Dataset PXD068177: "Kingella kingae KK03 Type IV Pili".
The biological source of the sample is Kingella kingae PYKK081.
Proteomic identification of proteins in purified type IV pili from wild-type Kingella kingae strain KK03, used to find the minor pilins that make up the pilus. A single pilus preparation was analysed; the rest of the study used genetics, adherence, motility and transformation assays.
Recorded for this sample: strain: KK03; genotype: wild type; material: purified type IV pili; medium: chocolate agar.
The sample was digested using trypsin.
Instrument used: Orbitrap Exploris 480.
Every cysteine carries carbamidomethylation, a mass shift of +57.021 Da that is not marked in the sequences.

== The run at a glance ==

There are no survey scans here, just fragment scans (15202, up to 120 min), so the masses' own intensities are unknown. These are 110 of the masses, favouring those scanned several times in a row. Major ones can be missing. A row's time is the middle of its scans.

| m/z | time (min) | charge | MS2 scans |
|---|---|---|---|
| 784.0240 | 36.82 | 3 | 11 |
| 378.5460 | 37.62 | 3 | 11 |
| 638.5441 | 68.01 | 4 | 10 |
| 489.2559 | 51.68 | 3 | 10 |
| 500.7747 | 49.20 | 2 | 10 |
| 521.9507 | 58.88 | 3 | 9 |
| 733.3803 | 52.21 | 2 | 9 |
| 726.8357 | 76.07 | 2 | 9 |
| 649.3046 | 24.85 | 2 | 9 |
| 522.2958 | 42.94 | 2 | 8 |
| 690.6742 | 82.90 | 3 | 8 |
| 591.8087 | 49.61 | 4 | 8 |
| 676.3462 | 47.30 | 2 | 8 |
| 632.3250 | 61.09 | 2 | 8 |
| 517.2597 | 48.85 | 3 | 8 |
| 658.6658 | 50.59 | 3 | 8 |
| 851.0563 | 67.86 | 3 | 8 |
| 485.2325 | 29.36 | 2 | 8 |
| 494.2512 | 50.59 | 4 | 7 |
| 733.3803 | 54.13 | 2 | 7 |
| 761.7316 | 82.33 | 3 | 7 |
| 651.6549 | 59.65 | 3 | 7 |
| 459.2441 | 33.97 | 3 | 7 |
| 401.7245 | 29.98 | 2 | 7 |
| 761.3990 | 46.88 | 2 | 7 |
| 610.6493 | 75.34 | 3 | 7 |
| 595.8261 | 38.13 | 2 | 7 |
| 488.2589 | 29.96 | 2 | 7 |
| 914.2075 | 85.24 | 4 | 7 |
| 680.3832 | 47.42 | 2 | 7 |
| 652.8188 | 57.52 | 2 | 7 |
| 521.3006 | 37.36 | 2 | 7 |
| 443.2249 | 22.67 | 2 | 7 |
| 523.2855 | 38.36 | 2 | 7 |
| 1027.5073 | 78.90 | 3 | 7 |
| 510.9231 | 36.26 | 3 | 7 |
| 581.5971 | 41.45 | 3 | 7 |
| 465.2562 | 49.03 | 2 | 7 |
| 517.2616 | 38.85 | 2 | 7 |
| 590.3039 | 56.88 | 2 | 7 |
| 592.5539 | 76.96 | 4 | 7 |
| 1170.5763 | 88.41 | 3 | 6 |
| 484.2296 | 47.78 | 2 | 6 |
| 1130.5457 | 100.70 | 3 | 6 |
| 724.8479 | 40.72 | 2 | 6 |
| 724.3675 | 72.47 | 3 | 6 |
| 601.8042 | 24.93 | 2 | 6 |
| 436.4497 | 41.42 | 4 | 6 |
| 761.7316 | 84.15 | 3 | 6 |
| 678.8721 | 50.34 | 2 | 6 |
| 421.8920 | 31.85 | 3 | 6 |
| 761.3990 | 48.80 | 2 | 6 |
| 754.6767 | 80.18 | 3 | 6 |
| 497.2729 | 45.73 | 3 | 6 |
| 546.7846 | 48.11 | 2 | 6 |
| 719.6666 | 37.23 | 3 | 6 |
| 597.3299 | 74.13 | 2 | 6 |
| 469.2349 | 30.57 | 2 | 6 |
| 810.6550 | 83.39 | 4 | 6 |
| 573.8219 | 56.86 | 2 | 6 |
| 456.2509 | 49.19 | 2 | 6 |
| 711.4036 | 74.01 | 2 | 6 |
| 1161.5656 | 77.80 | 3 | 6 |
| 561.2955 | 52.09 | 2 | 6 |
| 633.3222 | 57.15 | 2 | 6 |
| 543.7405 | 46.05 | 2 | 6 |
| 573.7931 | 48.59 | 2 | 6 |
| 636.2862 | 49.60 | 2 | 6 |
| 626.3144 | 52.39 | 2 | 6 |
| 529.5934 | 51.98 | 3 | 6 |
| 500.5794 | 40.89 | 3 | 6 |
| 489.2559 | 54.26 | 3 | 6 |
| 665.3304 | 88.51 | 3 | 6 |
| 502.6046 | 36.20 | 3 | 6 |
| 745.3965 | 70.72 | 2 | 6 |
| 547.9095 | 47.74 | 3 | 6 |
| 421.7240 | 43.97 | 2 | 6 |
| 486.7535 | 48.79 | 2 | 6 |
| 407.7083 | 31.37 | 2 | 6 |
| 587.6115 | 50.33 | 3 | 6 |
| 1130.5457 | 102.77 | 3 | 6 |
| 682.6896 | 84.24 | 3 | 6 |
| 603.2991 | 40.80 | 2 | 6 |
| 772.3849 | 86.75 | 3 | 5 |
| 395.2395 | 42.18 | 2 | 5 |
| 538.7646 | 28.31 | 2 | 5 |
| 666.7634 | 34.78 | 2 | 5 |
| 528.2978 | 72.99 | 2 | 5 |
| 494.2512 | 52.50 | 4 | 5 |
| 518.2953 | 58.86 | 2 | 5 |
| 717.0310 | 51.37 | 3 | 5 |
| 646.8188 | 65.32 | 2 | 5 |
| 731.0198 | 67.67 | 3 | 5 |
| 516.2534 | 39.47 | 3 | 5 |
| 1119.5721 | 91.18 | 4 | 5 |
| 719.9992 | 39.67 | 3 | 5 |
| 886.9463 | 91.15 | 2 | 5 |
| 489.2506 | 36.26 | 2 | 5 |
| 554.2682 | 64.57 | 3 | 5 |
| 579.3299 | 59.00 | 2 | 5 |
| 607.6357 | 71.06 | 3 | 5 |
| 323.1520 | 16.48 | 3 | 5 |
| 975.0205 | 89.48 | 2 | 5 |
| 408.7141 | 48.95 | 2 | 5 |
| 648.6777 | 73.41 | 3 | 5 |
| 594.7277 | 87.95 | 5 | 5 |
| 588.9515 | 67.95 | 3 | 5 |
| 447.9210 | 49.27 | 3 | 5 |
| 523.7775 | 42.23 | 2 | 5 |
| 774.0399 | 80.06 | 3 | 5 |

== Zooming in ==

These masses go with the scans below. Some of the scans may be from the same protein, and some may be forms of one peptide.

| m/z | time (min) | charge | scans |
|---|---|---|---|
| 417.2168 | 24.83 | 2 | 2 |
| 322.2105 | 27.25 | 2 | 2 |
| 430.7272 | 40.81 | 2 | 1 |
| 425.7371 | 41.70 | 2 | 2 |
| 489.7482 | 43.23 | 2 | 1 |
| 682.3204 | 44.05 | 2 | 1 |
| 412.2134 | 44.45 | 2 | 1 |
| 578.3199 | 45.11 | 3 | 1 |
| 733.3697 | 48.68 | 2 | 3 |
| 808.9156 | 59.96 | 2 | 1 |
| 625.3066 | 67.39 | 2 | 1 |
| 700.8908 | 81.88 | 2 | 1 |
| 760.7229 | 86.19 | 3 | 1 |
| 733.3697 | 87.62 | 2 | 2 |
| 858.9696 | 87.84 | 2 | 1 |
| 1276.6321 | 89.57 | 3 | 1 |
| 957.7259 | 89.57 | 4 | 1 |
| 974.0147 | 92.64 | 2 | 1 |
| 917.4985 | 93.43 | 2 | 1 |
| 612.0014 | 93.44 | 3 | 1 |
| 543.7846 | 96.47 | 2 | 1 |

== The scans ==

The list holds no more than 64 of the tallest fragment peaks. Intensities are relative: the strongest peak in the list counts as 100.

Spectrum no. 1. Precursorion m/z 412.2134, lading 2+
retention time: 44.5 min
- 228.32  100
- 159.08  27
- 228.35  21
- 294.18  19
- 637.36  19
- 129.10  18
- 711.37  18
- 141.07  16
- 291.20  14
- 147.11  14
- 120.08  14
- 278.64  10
Candidate sequences: {"GEETLFK": "70%"}
Source protein: Cytochrome c555 (NCTC10529_01517, A0AAX2J471), if the peptide is right
Peak annotations: 147.11: y1 +K, 294.18: y2 +F, 637.36: y5 +ETL, 129.10: y1-H2O, 159.08: a2, 120.08: imm(F)

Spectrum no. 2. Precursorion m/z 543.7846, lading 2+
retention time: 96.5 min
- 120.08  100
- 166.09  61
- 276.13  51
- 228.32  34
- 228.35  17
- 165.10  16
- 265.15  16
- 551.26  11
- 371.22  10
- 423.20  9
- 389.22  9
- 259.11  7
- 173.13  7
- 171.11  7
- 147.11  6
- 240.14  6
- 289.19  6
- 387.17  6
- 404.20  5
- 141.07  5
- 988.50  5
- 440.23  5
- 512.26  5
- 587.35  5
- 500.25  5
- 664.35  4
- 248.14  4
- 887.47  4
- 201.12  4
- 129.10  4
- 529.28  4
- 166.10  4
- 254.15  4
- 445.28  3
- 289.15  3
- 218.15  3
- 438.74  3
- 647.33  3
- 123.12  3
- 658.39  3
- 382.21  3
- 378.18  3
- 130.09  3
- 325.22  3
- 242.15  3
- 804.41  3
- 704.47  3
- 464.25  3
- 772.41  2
Candidate sequences: {"FQFQLGTVF": "99%"}
Source protein: Outer membrane protein assembly factor BamA (bamA, A0AAX2J2Y1)
Peak annotations: 166.09: y1 +F, 265.15: y2 +V, 276.13: b2 +FQ, 423.20: b3 +F, 551.26: b4 +Q, 664.35: b5 +L, 259.11: b2-NH3, 804.41: b7-H2O, 248.14: a2, 171.11: internal LG, 173.13: internal TV-CO, 201.12: internal TV, 242.15: internal QL, 389.22: internal FQL, 404.20: internal QFQ, 120.08: imm(F)

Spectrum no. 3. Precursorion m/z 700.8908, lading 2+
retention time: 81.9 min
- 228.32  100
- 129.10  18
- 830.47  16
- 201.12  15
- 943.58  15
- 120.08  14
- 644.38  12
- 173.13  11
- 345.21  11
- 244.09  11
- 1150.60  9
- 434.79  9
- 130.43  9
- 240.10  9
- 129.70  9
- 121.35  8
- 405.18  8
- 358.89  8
Candidate sequences: {"SIEQISVEILNR": "90%"}
Source protein: Cell division protein ZapA (zapA, A0AAX2J4G7)
Peak annotations: 644.38: y5, 830.47: y7 +SV, 201.12: b2 +SI, 173.13: a2

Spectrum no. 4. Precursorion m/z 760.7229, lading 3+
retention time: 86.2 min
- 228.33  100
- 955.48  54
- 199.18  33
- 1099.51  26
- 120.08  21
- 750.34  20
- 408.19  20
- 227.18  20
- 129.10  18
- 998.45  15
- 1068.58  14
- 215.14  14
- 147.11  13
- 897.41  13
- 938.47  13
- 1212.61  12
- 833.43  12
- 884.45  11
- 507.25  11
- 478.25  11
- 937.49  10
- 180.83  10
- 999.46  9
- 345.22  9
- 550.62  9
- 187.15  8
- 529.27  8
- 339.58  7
Candidate sequences: {"LLASQQENAILTTFNEVNM(+15.99)K": "99%"}
Source protein: Dihydrolipoyllysine-residue succinyltransferase component of 2-oxoglutarate dehydrogenase complex (sucB, A0AAX2J5S3)
Peak annotations: 147.11: y1 +K, 408.19: y3 +NM(+15.99), 507.25: y4 +V, 750.34: y6 +NE, 897.41: y7 +F, 998.45: y8 +T, 1099.51: y9 +T, 1212.61: y10 +L, 227.18: b2 +LL, 884.45: b8, 955.48: b9 +A, 1068.58: b10 +I, 129.10: y1-H2O, 937.49: b9-H2O, 938.47: b9-NH3, 199.18: a2, 187.15: internal LT-CO, 215.14: internal LT, 120.08: imm(F)

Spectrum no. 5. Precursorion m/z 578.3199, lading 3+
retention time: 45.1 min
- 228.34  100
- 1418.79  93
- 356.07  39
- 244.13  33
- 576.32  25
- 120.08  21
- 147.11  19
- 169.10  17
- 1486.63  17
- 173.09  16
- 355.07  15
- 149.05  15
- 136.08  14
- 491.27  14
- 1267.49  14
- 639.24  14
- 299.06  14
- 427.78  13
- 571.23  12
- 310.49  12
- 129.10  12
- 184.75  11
Candidate sequences: {"TAAAPAVAVPAGARPEQR": "90%"}
Source protein: Dihydrolipoyllysine-residue succinyltransferase component of 2-oxoglutarate dehydrogenase complex (sucB, A0AAX2J5S3)
Peak annotations: 491.27: y9²⁺, 576.32: y11²⁺ +AV, 1418.79: y14 +PAV, 173.09: b2 +TA, 244.13: b3 +A

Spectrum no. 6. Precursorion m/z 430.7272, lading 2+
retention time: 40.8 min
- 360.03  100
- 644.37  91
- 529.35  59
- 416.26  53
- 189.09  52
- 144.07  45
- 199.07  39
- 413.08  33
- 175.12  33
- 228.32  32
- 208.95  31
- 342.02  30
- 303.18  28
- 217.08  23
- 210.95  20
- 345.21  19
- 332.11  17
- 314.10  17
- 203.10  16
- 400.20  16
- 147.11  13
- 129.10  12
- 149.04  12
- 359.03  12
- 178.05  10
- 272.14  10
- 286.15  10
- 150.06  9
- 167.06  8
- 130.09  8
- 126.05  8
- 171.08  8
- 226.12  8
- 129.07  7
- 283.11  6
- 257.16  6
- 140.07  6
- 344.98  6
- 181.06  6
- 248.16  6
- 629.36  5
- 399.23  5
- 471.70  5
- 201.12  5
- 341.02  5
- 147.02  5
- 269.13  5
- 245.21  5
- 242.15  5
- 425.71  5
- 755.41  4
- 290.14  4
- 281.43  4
Candidate sequences: {"DTDLIQR": "99%"}
Source protein: Outer membrane protein assembly factor BamA (bamA, A0AAX2J2Y1)
Peak annotations: 175.12: y1 +R, 303.18: y2 +Q, 416.26: y3 +I, 529.35: y4 +L, 644.37: y5 +D, 217.08: b2 +DT, 332.11: b3 +D, 286.15: y2-NH3, 199.07: b2-H2O, 314.10: b3-H2O, 189.09: a2, 242.15: internal IQ

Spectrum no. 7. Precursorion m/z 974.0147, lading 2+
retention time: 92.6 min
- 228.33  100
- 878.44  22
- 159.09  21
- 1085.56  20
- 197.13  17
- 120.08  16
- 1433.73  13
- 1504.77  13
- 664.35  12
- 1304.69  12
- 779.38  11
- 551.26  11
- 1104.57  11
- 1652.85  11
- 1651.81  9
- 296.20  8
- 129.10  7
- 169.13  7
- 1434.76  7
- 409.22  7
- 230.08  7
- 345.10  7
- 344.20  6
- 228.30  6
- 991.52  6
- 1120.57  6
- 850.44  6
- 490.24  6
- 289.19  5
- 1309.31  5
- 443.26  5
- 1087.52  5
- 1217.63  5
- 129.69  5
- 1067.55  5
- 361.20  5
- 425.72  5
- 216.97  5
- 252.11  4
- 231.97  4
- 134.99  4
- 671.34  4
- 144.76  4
Candidate sequences: {"VPVFAESITEGTLIEWR": "99%"}
Source protein: Dihydrolipoyllysine-residue succinyltransferase component of 2-oxoglutarate dehydrogenase complex (sucB, A0AAX2J5S3)
Peak annotations: 361.20: y2 +WR, 490.24: y3 +E, 1104.57: y9, 1304.69: y11 +SI, 1433.73: y12 +E, 1504.77: y13 +A, 1651.81: y14 +F, 197.13: b2 +VP, 296.20: b3 +V, 169.13: a2, 344.20: internal PVF, 120.08: imm(F), 159.09: imm(W)

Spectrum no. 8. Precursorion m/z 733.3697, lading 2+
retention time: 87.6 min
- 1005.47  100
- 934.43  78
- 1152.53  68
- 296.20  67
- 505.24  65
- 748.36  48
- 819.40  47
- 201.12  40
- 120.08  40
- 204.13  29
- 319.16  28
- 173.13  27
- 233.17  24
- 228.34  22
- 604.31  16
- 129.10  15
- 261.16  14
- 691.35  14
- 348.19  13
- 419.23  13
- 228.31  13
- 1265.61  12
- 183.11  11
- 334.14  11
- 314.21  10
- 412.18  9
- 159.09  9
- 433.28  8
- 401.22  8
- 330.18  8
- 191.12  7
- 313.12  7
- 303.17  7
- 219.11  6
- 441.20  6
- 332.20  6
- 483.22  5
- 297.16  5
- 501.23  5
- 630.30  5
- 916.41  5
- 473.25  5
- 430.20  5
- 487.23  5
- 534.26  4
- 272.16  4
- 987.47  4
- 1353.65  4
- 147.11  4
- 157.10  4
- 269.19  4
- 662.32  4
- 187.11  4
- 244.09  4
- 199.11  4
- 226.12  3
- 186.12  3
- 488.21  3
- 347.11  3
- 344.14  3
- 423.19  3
Candidate sequences: {"LSLFADAGSVWDGK": "99%"}
Source protein: Outer membrane protein assembly factor BamA (bamA, A0AAX2J2Y1)
Peak annotations: 147.11: y1 +K, 204.13: y2 +G, 319.16: y3 +D, 505.24: y4 +W, 604.31: y5 +V, 691.35: y6 +S, 748.36: y7 +G, 819.40: y8 +A, 934.43: y9 +D, 1005.47: y10 +A, 1152.53: y11 +F, 1265.61: y12 +L, 201.12: b2 +LS, 314.21: b3 +L, 129.10: y1-H2O, 186.12: y2-H2O, 187.11: y2-NH3, 487.23: y4-H2O, 488.21: y4-NH3, 916.41: y9-H2O, 987.47: y10-H2O, 183.11: b2-H2O, 296.20: b3-H2O, 173.13: a2, 191.12: internal FA-CO, 219.11: internal FA, 233.17: internal LF-CO, 244.09: internal DAG, 261.16: internal LF, 330.18: internal SLF-H2O, 332.20: internal LFA, 334.14: internal FAD, 348.19: internal SLF, 419.23: internal SLFA, 120.08: imm(F), 159.09: imm(W)

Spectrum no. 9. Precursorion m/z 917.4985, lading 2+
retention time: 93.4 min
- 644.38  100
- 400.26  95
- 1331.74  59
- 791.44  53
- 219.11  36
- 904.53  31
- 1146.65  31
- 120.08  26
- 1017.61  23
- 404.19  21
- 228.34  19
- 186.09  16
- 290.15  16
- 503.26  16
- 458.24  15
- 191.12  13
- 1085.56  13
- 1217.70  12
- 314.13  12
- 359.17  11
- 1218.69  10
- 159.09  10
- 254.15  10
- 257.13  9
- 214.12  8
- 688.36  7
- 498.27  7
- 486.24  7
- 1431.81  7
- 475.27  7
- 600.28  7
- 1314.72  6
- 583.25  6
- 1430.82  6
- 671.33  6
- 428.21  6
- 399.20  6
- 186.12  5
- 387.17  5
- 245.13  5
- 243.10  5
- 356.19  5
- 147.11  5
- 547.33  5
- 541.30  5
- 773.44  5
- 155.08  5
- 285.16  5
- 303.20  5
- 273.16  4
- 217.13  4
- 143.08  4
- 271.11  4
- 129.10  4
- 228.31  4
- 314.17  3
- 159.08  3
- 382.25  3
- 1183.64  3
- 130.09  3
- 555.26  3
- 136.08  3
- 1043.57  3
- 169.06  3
Candidate sequences: {"FAANVNAELLFPFPGVK": "99%"}
Source protein: Outer membrane protein assembly factor BamA (bamA, A0AAX2J2Y1)
Peak annotations: 147.11: y1 +K, 303.20: y3 +GV, 400.26: y4 +P, 547.33: y5 +F, 644.38: y6 +P, 791.44: y7 +F, 904.53: y8 +L, 1017.61: y9 +L, 1146.65: y10 +E, 1217.70: y11 +A, 1331.74: y12 +N, 1430.82: y13 +V, 219.11: b2 +FA, 290.15: b3 +A, 404.19: b4 +N, 503.26: b5 +V, 1043.57: b10, 129.10: y1-H2O, 130.09: y1-NH3, 382.25: y4-H2O, 1314.72: y12-NH3, 387.17: b4-NH3, 486.24: b5-NH3, 600.28: b6-NH3, 671.33: b7-NH3, 191.12: a2, 475.27: a5, 143.08: internal AA, 155.08: internal PG, 186.09: internal AN, 186.12: internal NV-CO, 214.12: internal NV, 217.13: internal FP-CO, 245.13: internal FP, 254.15: internal PGV, 257.13: internal AAN, 285.16: internal ANV, 356.19: internal AANV, 399.20: internal PFPG, 428.21: internal NAEL, 498.27: internal PFPGV, 120.08: imm(F)

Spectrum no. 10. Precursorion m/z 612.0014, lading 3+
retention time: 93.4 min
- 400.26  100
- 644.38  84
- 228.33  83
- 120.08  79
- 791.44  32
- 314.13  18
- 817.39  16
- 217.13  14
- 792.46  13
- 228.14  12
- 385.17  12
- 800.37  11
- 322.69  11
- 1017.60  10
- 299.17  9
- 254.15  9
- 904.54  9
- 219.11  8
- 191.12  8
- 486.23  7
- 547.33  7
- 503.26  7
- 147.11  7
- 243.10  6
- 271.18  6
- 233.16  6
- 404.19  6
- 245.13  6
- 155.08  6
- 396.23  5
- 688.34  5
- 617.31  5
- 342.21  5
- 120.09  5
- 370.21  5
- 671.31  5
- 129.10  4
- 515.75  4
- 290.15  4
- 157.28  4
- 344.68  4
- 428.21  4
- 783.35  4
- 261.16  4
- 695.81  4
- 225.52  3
The same neutral mass as scan 9, in a different charge state and at about the same time. Recurring here: that scan's b5, y1, y4, y5, y6, y7, y8 and y9.
Candidate sequences: {"FAANVNAELLFPFPGVK": "99%"}
Source protein: Outer membrane protein assembly factor BamA (bamA, A0AAX2J2Y1)
Peak annotations: 147.11: y1 +K, 400.26: y4 +PGV, 547.33: y5 +F, 644.38: y6 +P, 322.69: y6²⁺, 791.44: y7 +F, 396.23: y7²⁺, 904.54: y8 +L, 1017.60: y9 +L, 219.11: b2 +FA, 290.15: b3 +A, 404.19: b4 +N, 503.26: b5 +V, 617.31: b6 +N, 688.34: b7 +A, 817.39: b8 +E, 129.10: y1-H2O, 486.23: b5-NH3, 671.31: b7-NH3, 800.37: b8-NH3, 191.12: a2, 155.08: internal PG, 217.13: internal FP-CO, 233.16: internal LF-CO, 245.13: internal FP, 254.15: internal PGV, 261.16: internal LF, 120.08: imm(F)

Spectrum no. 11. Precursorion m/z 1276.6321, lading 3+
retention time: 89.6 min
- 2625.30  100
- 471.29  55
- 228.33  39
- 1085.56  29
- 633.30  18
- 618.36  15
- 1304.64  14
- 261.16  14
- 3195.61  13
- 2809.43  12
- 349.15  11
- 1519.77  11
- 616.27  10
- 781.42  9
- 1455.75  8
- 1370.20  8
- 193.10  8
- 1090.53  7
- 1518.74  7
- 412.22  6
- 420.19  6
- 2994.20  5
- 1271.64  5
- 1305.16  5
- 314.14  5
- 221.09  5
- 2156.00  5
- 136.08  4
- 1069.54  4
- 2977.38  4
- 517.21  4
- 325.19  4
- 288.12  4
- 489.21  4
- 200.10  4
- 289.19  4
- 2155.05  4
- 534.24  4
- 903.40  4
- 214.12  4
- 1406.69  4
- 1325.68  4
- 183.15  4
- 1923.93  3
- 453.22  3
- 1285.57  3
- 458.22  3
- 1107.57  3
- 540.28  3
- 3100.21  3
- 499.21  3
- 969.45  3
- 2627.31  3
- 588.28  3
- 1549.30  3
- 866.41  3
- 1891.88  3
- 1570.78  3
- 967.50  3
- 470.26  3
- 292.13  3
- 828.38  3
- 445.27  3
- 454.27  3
Candidate sequences: {"GYQANVTGEVALPGSGIQYYQLGHQQTWYFPLNK": "90%"}
Source protein: Outer membrane protein assembly factor BamA (bamA, A0AAX2J2Y1)
Peak annotations: 261.16: y2 +NK, 471.29: y4 +PL, 618.36: y5 +F, 781.42: y6 +Y, 967.50: y7 +W, 1518.74: y12, 2625.30: y22, 2809.43: y24 +AL, 3195.61: y28, 221.09: b2 +GY, 349.15: b3 +Q, 420.19: b4 +A, 534.24: b5 +N, 633.30: b6 +V, 1090.53: b11, 454.27: y4-NH3, 1304.64: y22-NH3²⁺, 517.21: b5-NH3, 616.27: b6-NH3, 903.40: b9-NH3, 193.10: a2, 200.10: internal QA, 214.12: internal NV, 288.12: internal TGE, 292.13: internal YQ, 325.19: internal PLN, 412.22: internal PGSGI, 540.28: internal PGSGIQ, 136.08: imm(Y)

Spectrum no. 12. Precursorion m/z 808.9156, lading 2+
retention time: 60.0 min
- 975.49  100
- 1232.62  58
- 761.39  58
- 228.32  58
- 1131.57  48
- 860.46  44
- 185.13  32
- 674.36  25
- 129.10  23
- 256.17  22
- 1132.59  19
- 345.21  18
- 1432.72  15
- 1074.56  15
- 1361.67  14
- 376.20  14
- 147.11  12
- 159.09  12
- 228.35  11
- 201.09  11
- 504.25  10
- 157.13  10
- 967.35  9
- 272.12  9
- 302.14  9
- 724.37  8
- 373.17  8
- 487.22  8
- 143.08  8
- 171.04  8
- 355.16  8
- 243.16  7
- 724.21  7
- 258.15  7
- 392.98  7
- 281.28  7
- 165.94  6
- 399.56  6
Candidate sequences: {"LAAETGVDVSGIQGSGR": "99%"}
Source protein: Dihydrolipoyllysine-residue succinyltransferase component of 2-oxoglutarate dehydrogenase complex (sucB, A0AAX2J5S3)
Peak annotations: 376.20: y4, 504.25: y5 +Q, 674.36: y7 +GI, 761.39: y8 +S, 860.46: y9 +V, 975.49: y10 +D, 1074.56: y11 +V, 1131.57: y12 +G, 1232.62: y13 +T, 1361.67: y14 +E, 1432.72: y15 +A, 185.13: b2 +LA, 256.17: b3 +A, 487.22: y5-NH3, 157.13: a2, 143.08: internal AA, 201.09: internal AE, 258.15: internal TGV, 272.12: internal AAE, 302.14: internal AET, 373.17: internal AAET

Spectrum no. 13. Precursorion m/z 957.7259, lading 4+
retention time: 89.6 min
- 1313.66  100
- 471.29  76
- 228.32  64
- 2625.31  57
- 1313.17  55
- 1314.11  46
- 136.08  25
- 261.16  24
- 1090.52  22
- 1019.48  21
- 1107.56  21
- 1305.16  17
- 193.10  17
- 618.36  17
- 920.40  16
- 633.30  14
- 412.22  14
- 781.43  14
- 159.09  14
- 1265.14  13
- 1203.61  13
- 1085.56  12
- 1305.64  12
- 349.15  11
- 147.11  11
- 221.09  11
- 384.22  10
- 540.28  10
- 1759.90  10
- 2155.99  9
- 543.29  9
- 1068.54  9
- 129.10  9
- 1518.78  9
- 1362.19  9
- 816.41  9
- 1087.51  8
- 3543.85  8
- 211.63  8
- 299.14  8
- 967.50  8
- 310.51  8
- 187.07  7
The same neutral mass as scan 11, in a different charge state and at about the same time. The peaks in common include that scan's b6, b11, y2, y4, y5, y6, y7 and y22.
Candidate sequences: {"GYQANVTGEVALPGSGIQYYQLGHQQTWYFPLNK": "99%"}
Source protein: Outer membrane protein assembly factor BamA (bamA, A0AAX2J2Y1)
Peak annotations: 147.11: y1 +K, 261.16: y2 +N, 471.29: y4 +PL, 618.36: y5 +F, 781.43: y6 +Y, 967.50: y7 +W, 816.41: y13²⁺, 1759.90: y14 +Q, 1107.56: y17²⁺ +QYY, 2625.31: y22, 221.09: b2 +GY, 349.15: b3 +Q, 633.30: b6 +ANV, 920.40: b9 +TGE, 1019.48: b10 +V, 1090.52: b11 +A, 1203.61: b12 +L, 129.10: y1-H2O, 193.10: a2, 187.07: internal GE, 299.14: internal PGSG, 412.22: internal PGSGI, 540.28: internal PGSGIQ, 136.08: imm(Y), 159.09: imm(W)

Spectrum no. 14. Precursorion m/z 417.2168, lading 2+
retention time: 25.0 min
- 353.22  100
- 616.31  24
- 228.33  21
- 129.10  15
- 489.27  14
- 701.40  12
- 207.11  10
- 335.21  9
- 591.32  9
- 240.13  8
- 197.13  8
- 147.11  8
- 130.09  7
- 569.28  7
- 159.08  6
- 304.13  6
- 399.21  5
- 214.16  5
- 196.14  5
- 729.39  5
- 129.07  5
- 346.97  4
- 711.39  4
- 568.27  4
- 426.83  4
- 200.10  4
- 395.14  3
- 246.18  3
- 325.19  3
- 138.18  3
Candidate sequences: {"TGWRGEK": "35%"}
Source protein: Inner membrane protein yqiK (yqiK, A0AAX2J2Y5), if the peptide is right
Peak annotations: 147.11: y1 +K, 489.27: y4 +RGE, 159.08: b2 +TG, 129.10: y1-H2O, 130.09: y1-NH3

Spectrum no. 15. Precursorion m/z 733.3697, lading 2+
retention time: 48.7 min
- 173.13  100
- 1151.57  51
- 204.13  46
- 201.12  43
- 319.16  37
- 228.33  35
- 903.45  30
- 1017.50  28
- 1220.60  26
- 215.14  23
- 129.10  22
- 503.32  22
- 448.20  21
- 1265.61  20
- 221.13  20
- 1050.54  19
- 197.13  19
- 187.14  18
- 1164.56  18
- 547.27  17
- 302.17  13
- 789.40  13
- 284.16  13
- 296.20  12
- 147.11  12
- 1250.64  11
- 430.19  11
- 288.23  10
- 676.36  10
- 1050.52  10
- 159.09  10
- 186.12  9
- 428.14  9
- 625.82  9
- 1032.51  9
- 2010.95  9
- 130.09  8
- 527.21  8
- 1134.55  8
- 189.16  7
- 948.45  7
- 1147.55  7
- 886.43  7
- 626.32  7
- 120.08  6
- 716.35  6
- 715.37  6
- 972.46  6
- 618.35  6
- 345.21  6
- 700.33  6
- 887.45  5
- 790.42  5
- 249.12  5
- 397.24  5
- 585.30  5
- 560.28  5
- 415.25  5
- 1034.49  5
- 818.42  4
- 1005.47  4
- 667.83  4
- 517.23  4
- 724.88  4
Same precursor as scan 8, but 39 min earlier. Shared peaks include scan 8's b2, y1, y2, y3, y10 and y12.
Candidate sequences: {"LSLFADAGSVWDGK": "90%"}
Source protein: Outer membrane protein assembly factor BamA (bamA, A0AAX2J2Y1)
Peak annotations: 147.11: y1 +K, 204.13: y2 +G, 319.16: y3 +D, 1005.47: y10, 1265.61: y12 +LF, 201.12: b2 +LS, 129.10: y1-H2O, 130.09: y1-NH3, 186.12: y2-H2O, 296.20: b3-H2O, 173.13: a2, 120.08: imm(F), 159.09: imm(W)
Probably mixed in: ITVTFNNKVEDGK/2 at m/z 732.89, with 215.14: b2, 415.25: b4, 448.20: y4, 547.27: y5, 903.45: y8, 1050.52: y9, 1151.57: y10, 1250.64: y11

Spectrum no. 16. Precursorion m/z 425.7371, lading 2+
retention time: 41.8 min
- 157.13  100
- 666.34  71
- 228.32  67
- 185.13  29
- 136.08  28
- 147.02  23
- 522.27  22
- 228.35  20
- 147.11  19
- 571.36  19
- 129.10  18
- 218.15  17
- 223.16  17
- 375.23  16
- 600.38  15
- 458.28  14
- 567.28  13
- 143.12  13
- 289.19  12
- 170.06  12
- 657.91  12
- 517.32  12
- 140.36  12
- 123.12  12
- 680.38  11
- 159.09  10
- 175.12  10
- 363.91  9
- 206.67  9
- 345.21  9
Candidate sequences: {"AIVDYAAK": "95%"}
Source protein: Dihydrolipoyllysine-residue succinyltransferase component of 2-oxoglutarate dehydrogenase complex (sucB, A0AAX2J5S3)
Peak annotations: 147.11: y1 +K, 218.15: y2 +A, 289.19: y3 +A, 567.28: y5 +DY, 666.34: y6 +V, 185.13: b2 +AI, 129.10: y1-H2O, 157.13: a2, 136.08: imm(Y)

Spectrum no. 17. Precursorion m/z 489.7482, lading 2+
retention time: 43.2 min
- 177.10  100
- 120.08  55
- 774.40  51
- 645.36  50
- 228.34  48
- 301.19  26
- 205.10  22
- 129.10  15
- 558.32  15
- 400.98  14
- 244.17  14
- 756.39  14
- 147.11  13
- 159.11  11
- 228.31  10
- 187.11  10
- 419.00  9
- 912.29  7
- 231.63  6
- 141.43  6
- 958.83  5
Candidate sequences: {"GFESGSLGPK": "99%"}
Source protein: Outer membrane protein assembly factor BamA (bamA, A0AAX2J2Y1)
Peak annotations: 147.11: y1 +K, 244.17: y2 +P, 301.19: y3 +G, 558.32: y6 +GSL, 645.36: y7 +S, 774.40: y8 +E, 205.10: b2 +GF, 129.10: y1-H2O, 756.39: y8-H2O, 177.10: a2, 120.08: imm(F)

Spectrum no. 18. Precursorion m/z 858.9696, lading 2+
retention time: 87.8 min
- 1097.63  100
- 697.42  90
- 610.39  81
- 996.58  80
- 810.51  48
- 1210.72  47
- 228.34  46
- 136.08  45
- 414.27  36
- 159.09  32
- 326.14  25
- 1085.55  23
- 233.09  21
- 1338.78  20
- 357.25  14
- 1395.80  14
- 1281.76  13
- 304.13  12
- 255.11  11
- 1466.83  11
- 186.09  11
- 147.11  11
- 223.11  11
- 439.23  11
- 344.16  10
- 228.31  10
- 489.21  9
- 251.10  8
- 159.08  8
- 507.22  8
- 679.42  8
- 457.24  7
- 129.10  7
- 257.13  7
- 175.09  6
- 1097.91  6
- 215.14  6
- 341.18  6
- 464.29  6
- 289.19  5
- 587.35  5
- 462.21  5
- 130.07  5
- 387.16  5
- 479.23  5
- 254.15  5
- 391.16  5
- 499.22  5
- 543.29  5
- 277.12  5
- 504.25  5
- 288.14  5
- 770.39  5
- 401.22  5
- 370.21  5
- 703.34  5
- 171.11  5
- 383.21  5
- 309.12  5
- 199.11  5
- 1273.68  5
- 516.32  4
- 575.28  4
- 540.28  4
Candidate sequences: {"YSAGGALTWISPVGPIK": "99%"}
Source protein: Outer membrane protein assembly factor BamA (bamA, A0AAX2J2Y1)
Peak annotations: 147.11: y1 +K, 357.25: y3 +PI, 414.27: y4 +G, 610.39: y6 +PV, 697.42: y7 +S, 810.51: y8 +I, 996.58: y9 +W, 1097.63: y10 +T, 1210.72: y11 +L, 1281.76: y12 +A, 1338.78: y13 +G, 1395.80: y14 +G, 1466.83: y15 +A, 251.10: b2 +YS, 507.22: b6, 129.10: y1-H2O, 679.42: y7-H2O, 233.09: b2-H2O, 304.13: b3-H2O, 489.21: b6-H2O, 703.34: b8-H2O, 223.11: a2, 159.08: internal SA, 186.09: internal AGG, 215.14: internal LT, 254.15: internal PVG, 257.13: internal AGGA, 288.14: internal TW, 341.18: internal SPVG, 383.21: internal LTW-H2O, 401.22: internal LTW, 136.08: imm(Y), 159.09: imm(W)

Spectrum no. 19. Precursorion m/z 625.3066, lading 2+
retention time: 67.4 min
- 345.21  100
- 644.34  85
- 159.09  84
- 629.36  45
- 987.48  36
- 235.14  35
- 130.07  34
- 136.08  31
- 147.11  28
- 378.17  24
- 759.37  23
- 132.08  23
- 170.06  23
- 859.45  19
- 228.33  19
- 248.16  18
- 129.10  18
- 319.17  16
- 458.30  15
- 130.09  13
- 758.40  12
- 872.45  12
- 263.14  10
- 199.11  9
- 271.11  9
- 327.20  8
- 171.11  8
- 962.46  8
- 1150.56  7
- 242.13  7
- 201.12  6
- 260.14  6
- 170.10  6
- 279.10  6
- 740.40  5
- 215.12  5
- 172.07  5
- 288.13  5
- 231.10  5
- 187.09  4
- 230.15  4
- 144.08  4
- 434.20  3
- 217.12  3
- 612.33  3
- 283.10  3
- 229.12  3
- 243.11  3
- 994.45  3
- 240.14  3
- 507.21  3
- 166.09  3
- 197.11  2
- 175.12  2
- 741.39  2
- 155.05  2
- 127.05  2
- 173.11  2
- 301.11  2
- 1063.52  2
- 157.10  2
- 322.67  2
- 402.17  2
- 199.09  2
Candidate sequences: {"VYDIDPIDGSR": "99%"}
Source protein: Outer membrane protein assembly factor BamA (bamA, A0AAX2J2Y1)
Peak annotations: 175.12: y1 +R, 319.17: y3 +GS, 434.20: y4 +D, 644.34: y6 +PI, 322.67: y6²⁺, 759.37: y7 +D, 872.45: y8 +I, 987.48: y9 +D, 1150.56: y10 +Y, 263.14: b2 +VY, 378.17: b3 +D, 235.14: a2, 507.21: internal YDID, 136.08: imm(Y)

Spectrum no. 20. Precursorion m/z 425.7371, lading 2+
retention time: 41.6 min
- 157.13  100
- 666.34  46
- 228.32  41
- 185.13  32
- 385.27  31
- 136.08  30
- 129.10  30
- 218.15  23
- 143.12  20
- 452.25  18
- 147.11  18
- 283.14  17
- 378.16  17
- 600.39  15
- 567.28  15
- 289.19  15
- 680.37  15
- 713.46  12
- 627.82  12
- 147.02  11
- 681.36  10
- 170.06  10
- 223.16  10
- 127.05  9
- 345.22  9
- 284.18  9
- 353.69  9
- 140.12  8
The same precursor as scan 16 and at about the same time. Shared peaks include that scan's b2, y1, y2, y3, y5 and y6.
Candidate sequences: {"AIVDYAAK": "99%"}
Source protein: Dihydrolipoyllysine-residue succinyltransferase component of 2-oxoglutarate dehydrogenase complex (sucB, A0AAX2J5S3)
Peak annotations: 147.11: y1 +K, 218.15: y2 +A, 289.19: y3 +A, 452.25: y4 +Y, 567.28: y5 +D, 666.34: y6 +V, 185.13: b2 +AI, 129.10: y1-H2O, 157.13: a2, 378.16: internal VDY, 136.08: imm(Y)

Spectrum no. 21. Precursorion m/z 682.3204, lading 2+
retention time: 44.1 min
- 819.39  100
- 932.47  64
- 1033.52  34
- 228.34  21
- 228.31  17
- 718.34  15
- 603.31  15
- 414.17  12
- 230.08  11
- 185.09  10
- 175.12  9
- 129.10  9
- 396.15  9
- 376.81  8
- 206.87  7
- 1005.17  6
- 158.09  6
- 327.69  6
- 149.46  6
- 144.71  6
Candidate sequences: {"GGDTTLTDEEVAR": "99%"}
Source protein: Cytochrome c555 (NCTC10529_01517, A0AAX2J471)
Peak annotations: 175.12: y1 +R, 603.31: y5, 718.34: y6 +D, 819.39: y7 +T, 932.47: y8 +L, 1033.52: y9 +T, 230.08: b3 +GGD, 158.09: y1-NH3, 414.17: b5-H2O

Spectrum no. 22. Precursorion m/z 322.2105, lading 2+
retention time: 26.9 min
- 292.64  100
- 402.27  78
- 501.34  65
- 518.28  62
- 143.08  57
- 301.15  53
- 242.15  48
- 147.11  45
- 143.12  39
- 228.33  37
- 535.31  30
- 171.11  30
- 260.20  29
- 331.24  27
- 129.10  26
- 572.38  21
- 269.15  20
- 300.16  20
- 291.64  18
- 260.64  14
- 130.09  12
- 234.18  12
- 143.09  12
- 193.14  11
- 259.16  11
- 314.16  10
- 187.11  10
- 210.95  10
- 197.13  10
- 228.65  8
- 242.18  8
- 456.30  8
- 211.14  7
Candidate sequences: {"AAVAALK": "99%"}
Source protein: Dihydrolipoyllysine-residue succinyltransferase component of 2-oxoglutarate dehydrogenase complex (sucB, A0AAX2J5S3)
Peak annotations: 147.11: y1 +K, 260.20: y2 +L, 331.24: y3 +A, 402.27: y4 +A, 501.34: y5 +V, 572.38: y6 +A, 143.08: b2 +AA, 242.15: b3 +V, 129.10: y1-H2O, 130.09: y1-NH3, 143.12: internal AV-CO, 171.11: internal AV

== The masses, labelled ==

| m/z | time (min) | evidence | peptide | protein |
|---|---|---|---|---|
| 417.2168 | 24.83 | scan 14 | TGWRGEK (only a guess) | yqiK, if the peptide is right |
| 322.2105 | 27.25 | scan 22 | AAVAALK | sucB |
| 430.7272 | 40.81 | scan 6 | DTDLIQR | bamA |
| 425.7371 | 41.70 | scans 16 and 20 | AIVDYAAK | sucB |
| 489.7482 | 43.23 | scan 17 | GFESGSLGPK | bamA |
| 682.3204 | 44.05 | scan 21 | GGDTTLTDEEVAR | Cytochrome c555 (A0AAX2J471) |
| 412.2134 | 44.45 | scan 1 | GEETLFK (uncertain) | Cytochrome c555 (A0AAX2J471), if the peptide is right |
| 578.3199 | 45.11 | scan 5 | TAAAPAVAVPAGARPEQR | sucB |
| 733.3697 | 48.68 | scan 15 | LSLFADAGSVWDGK | bamA |
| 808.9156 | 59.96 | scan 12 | LAAETGVDVSGIQGSGR | sucB |
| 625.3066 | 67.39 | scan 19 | VYDIDPIDGSR | bamA |
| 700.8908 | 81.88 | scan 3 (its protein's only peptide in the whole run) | SIEQISVEILNR | zapA (rests on one peptide) |
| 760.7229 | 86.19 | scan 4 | LLASQQENAILTTFNEVNM(+15.99)K | sucB |
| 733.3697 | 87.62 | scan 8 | LSLFADAGSVWDGK | bamA |
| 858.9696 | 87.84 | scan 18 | YSAGGALTWISPVGPIK | bamA |
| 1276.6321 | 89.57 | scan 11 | GYQANVTGEVALPGSGIQYYQLGHQQTWYFPLNK | bamA |
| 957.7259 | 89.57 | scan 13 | GYQANVTGEVALPGSGIQYYQLGHQQTWYFPLNK | bamA |
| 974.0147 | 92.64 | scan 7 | VPVFAESITEGTLIEWR | sucB |
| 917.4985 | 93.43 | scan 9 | FAANVNAELLFPFPGVK | bamA |
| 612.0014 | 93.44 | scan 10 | FAANVNAELLFPFPGVK | bamA |
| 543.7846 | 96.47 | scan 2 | FQFQLGTVF | bamA |

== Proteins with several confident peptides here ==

- Scans 2, 6, 8, 9, 10, 11, 13, 15, 17, 18 and 19: 8 peptides of Outer membrane protein assembly factor BamA (bamA, A0AAX2J2Y1). These scans cover residues 632-665, 703-723, 732-748, 755-768, 801-817 and 828-843 of its 843 residues.
- Scans 4, 5, 7, 12, 16, 20 and 22: 6 peptides of Dihydrolipoyllysine-residue succinyltransferase component of 2-oxoglutarate dehydrogenase complex (sucB, A0AAX2J5S3). These scans cover residues 7-23, 119-135, 151-168, 182-201, 231-237 and 288-295 of its 395 residues.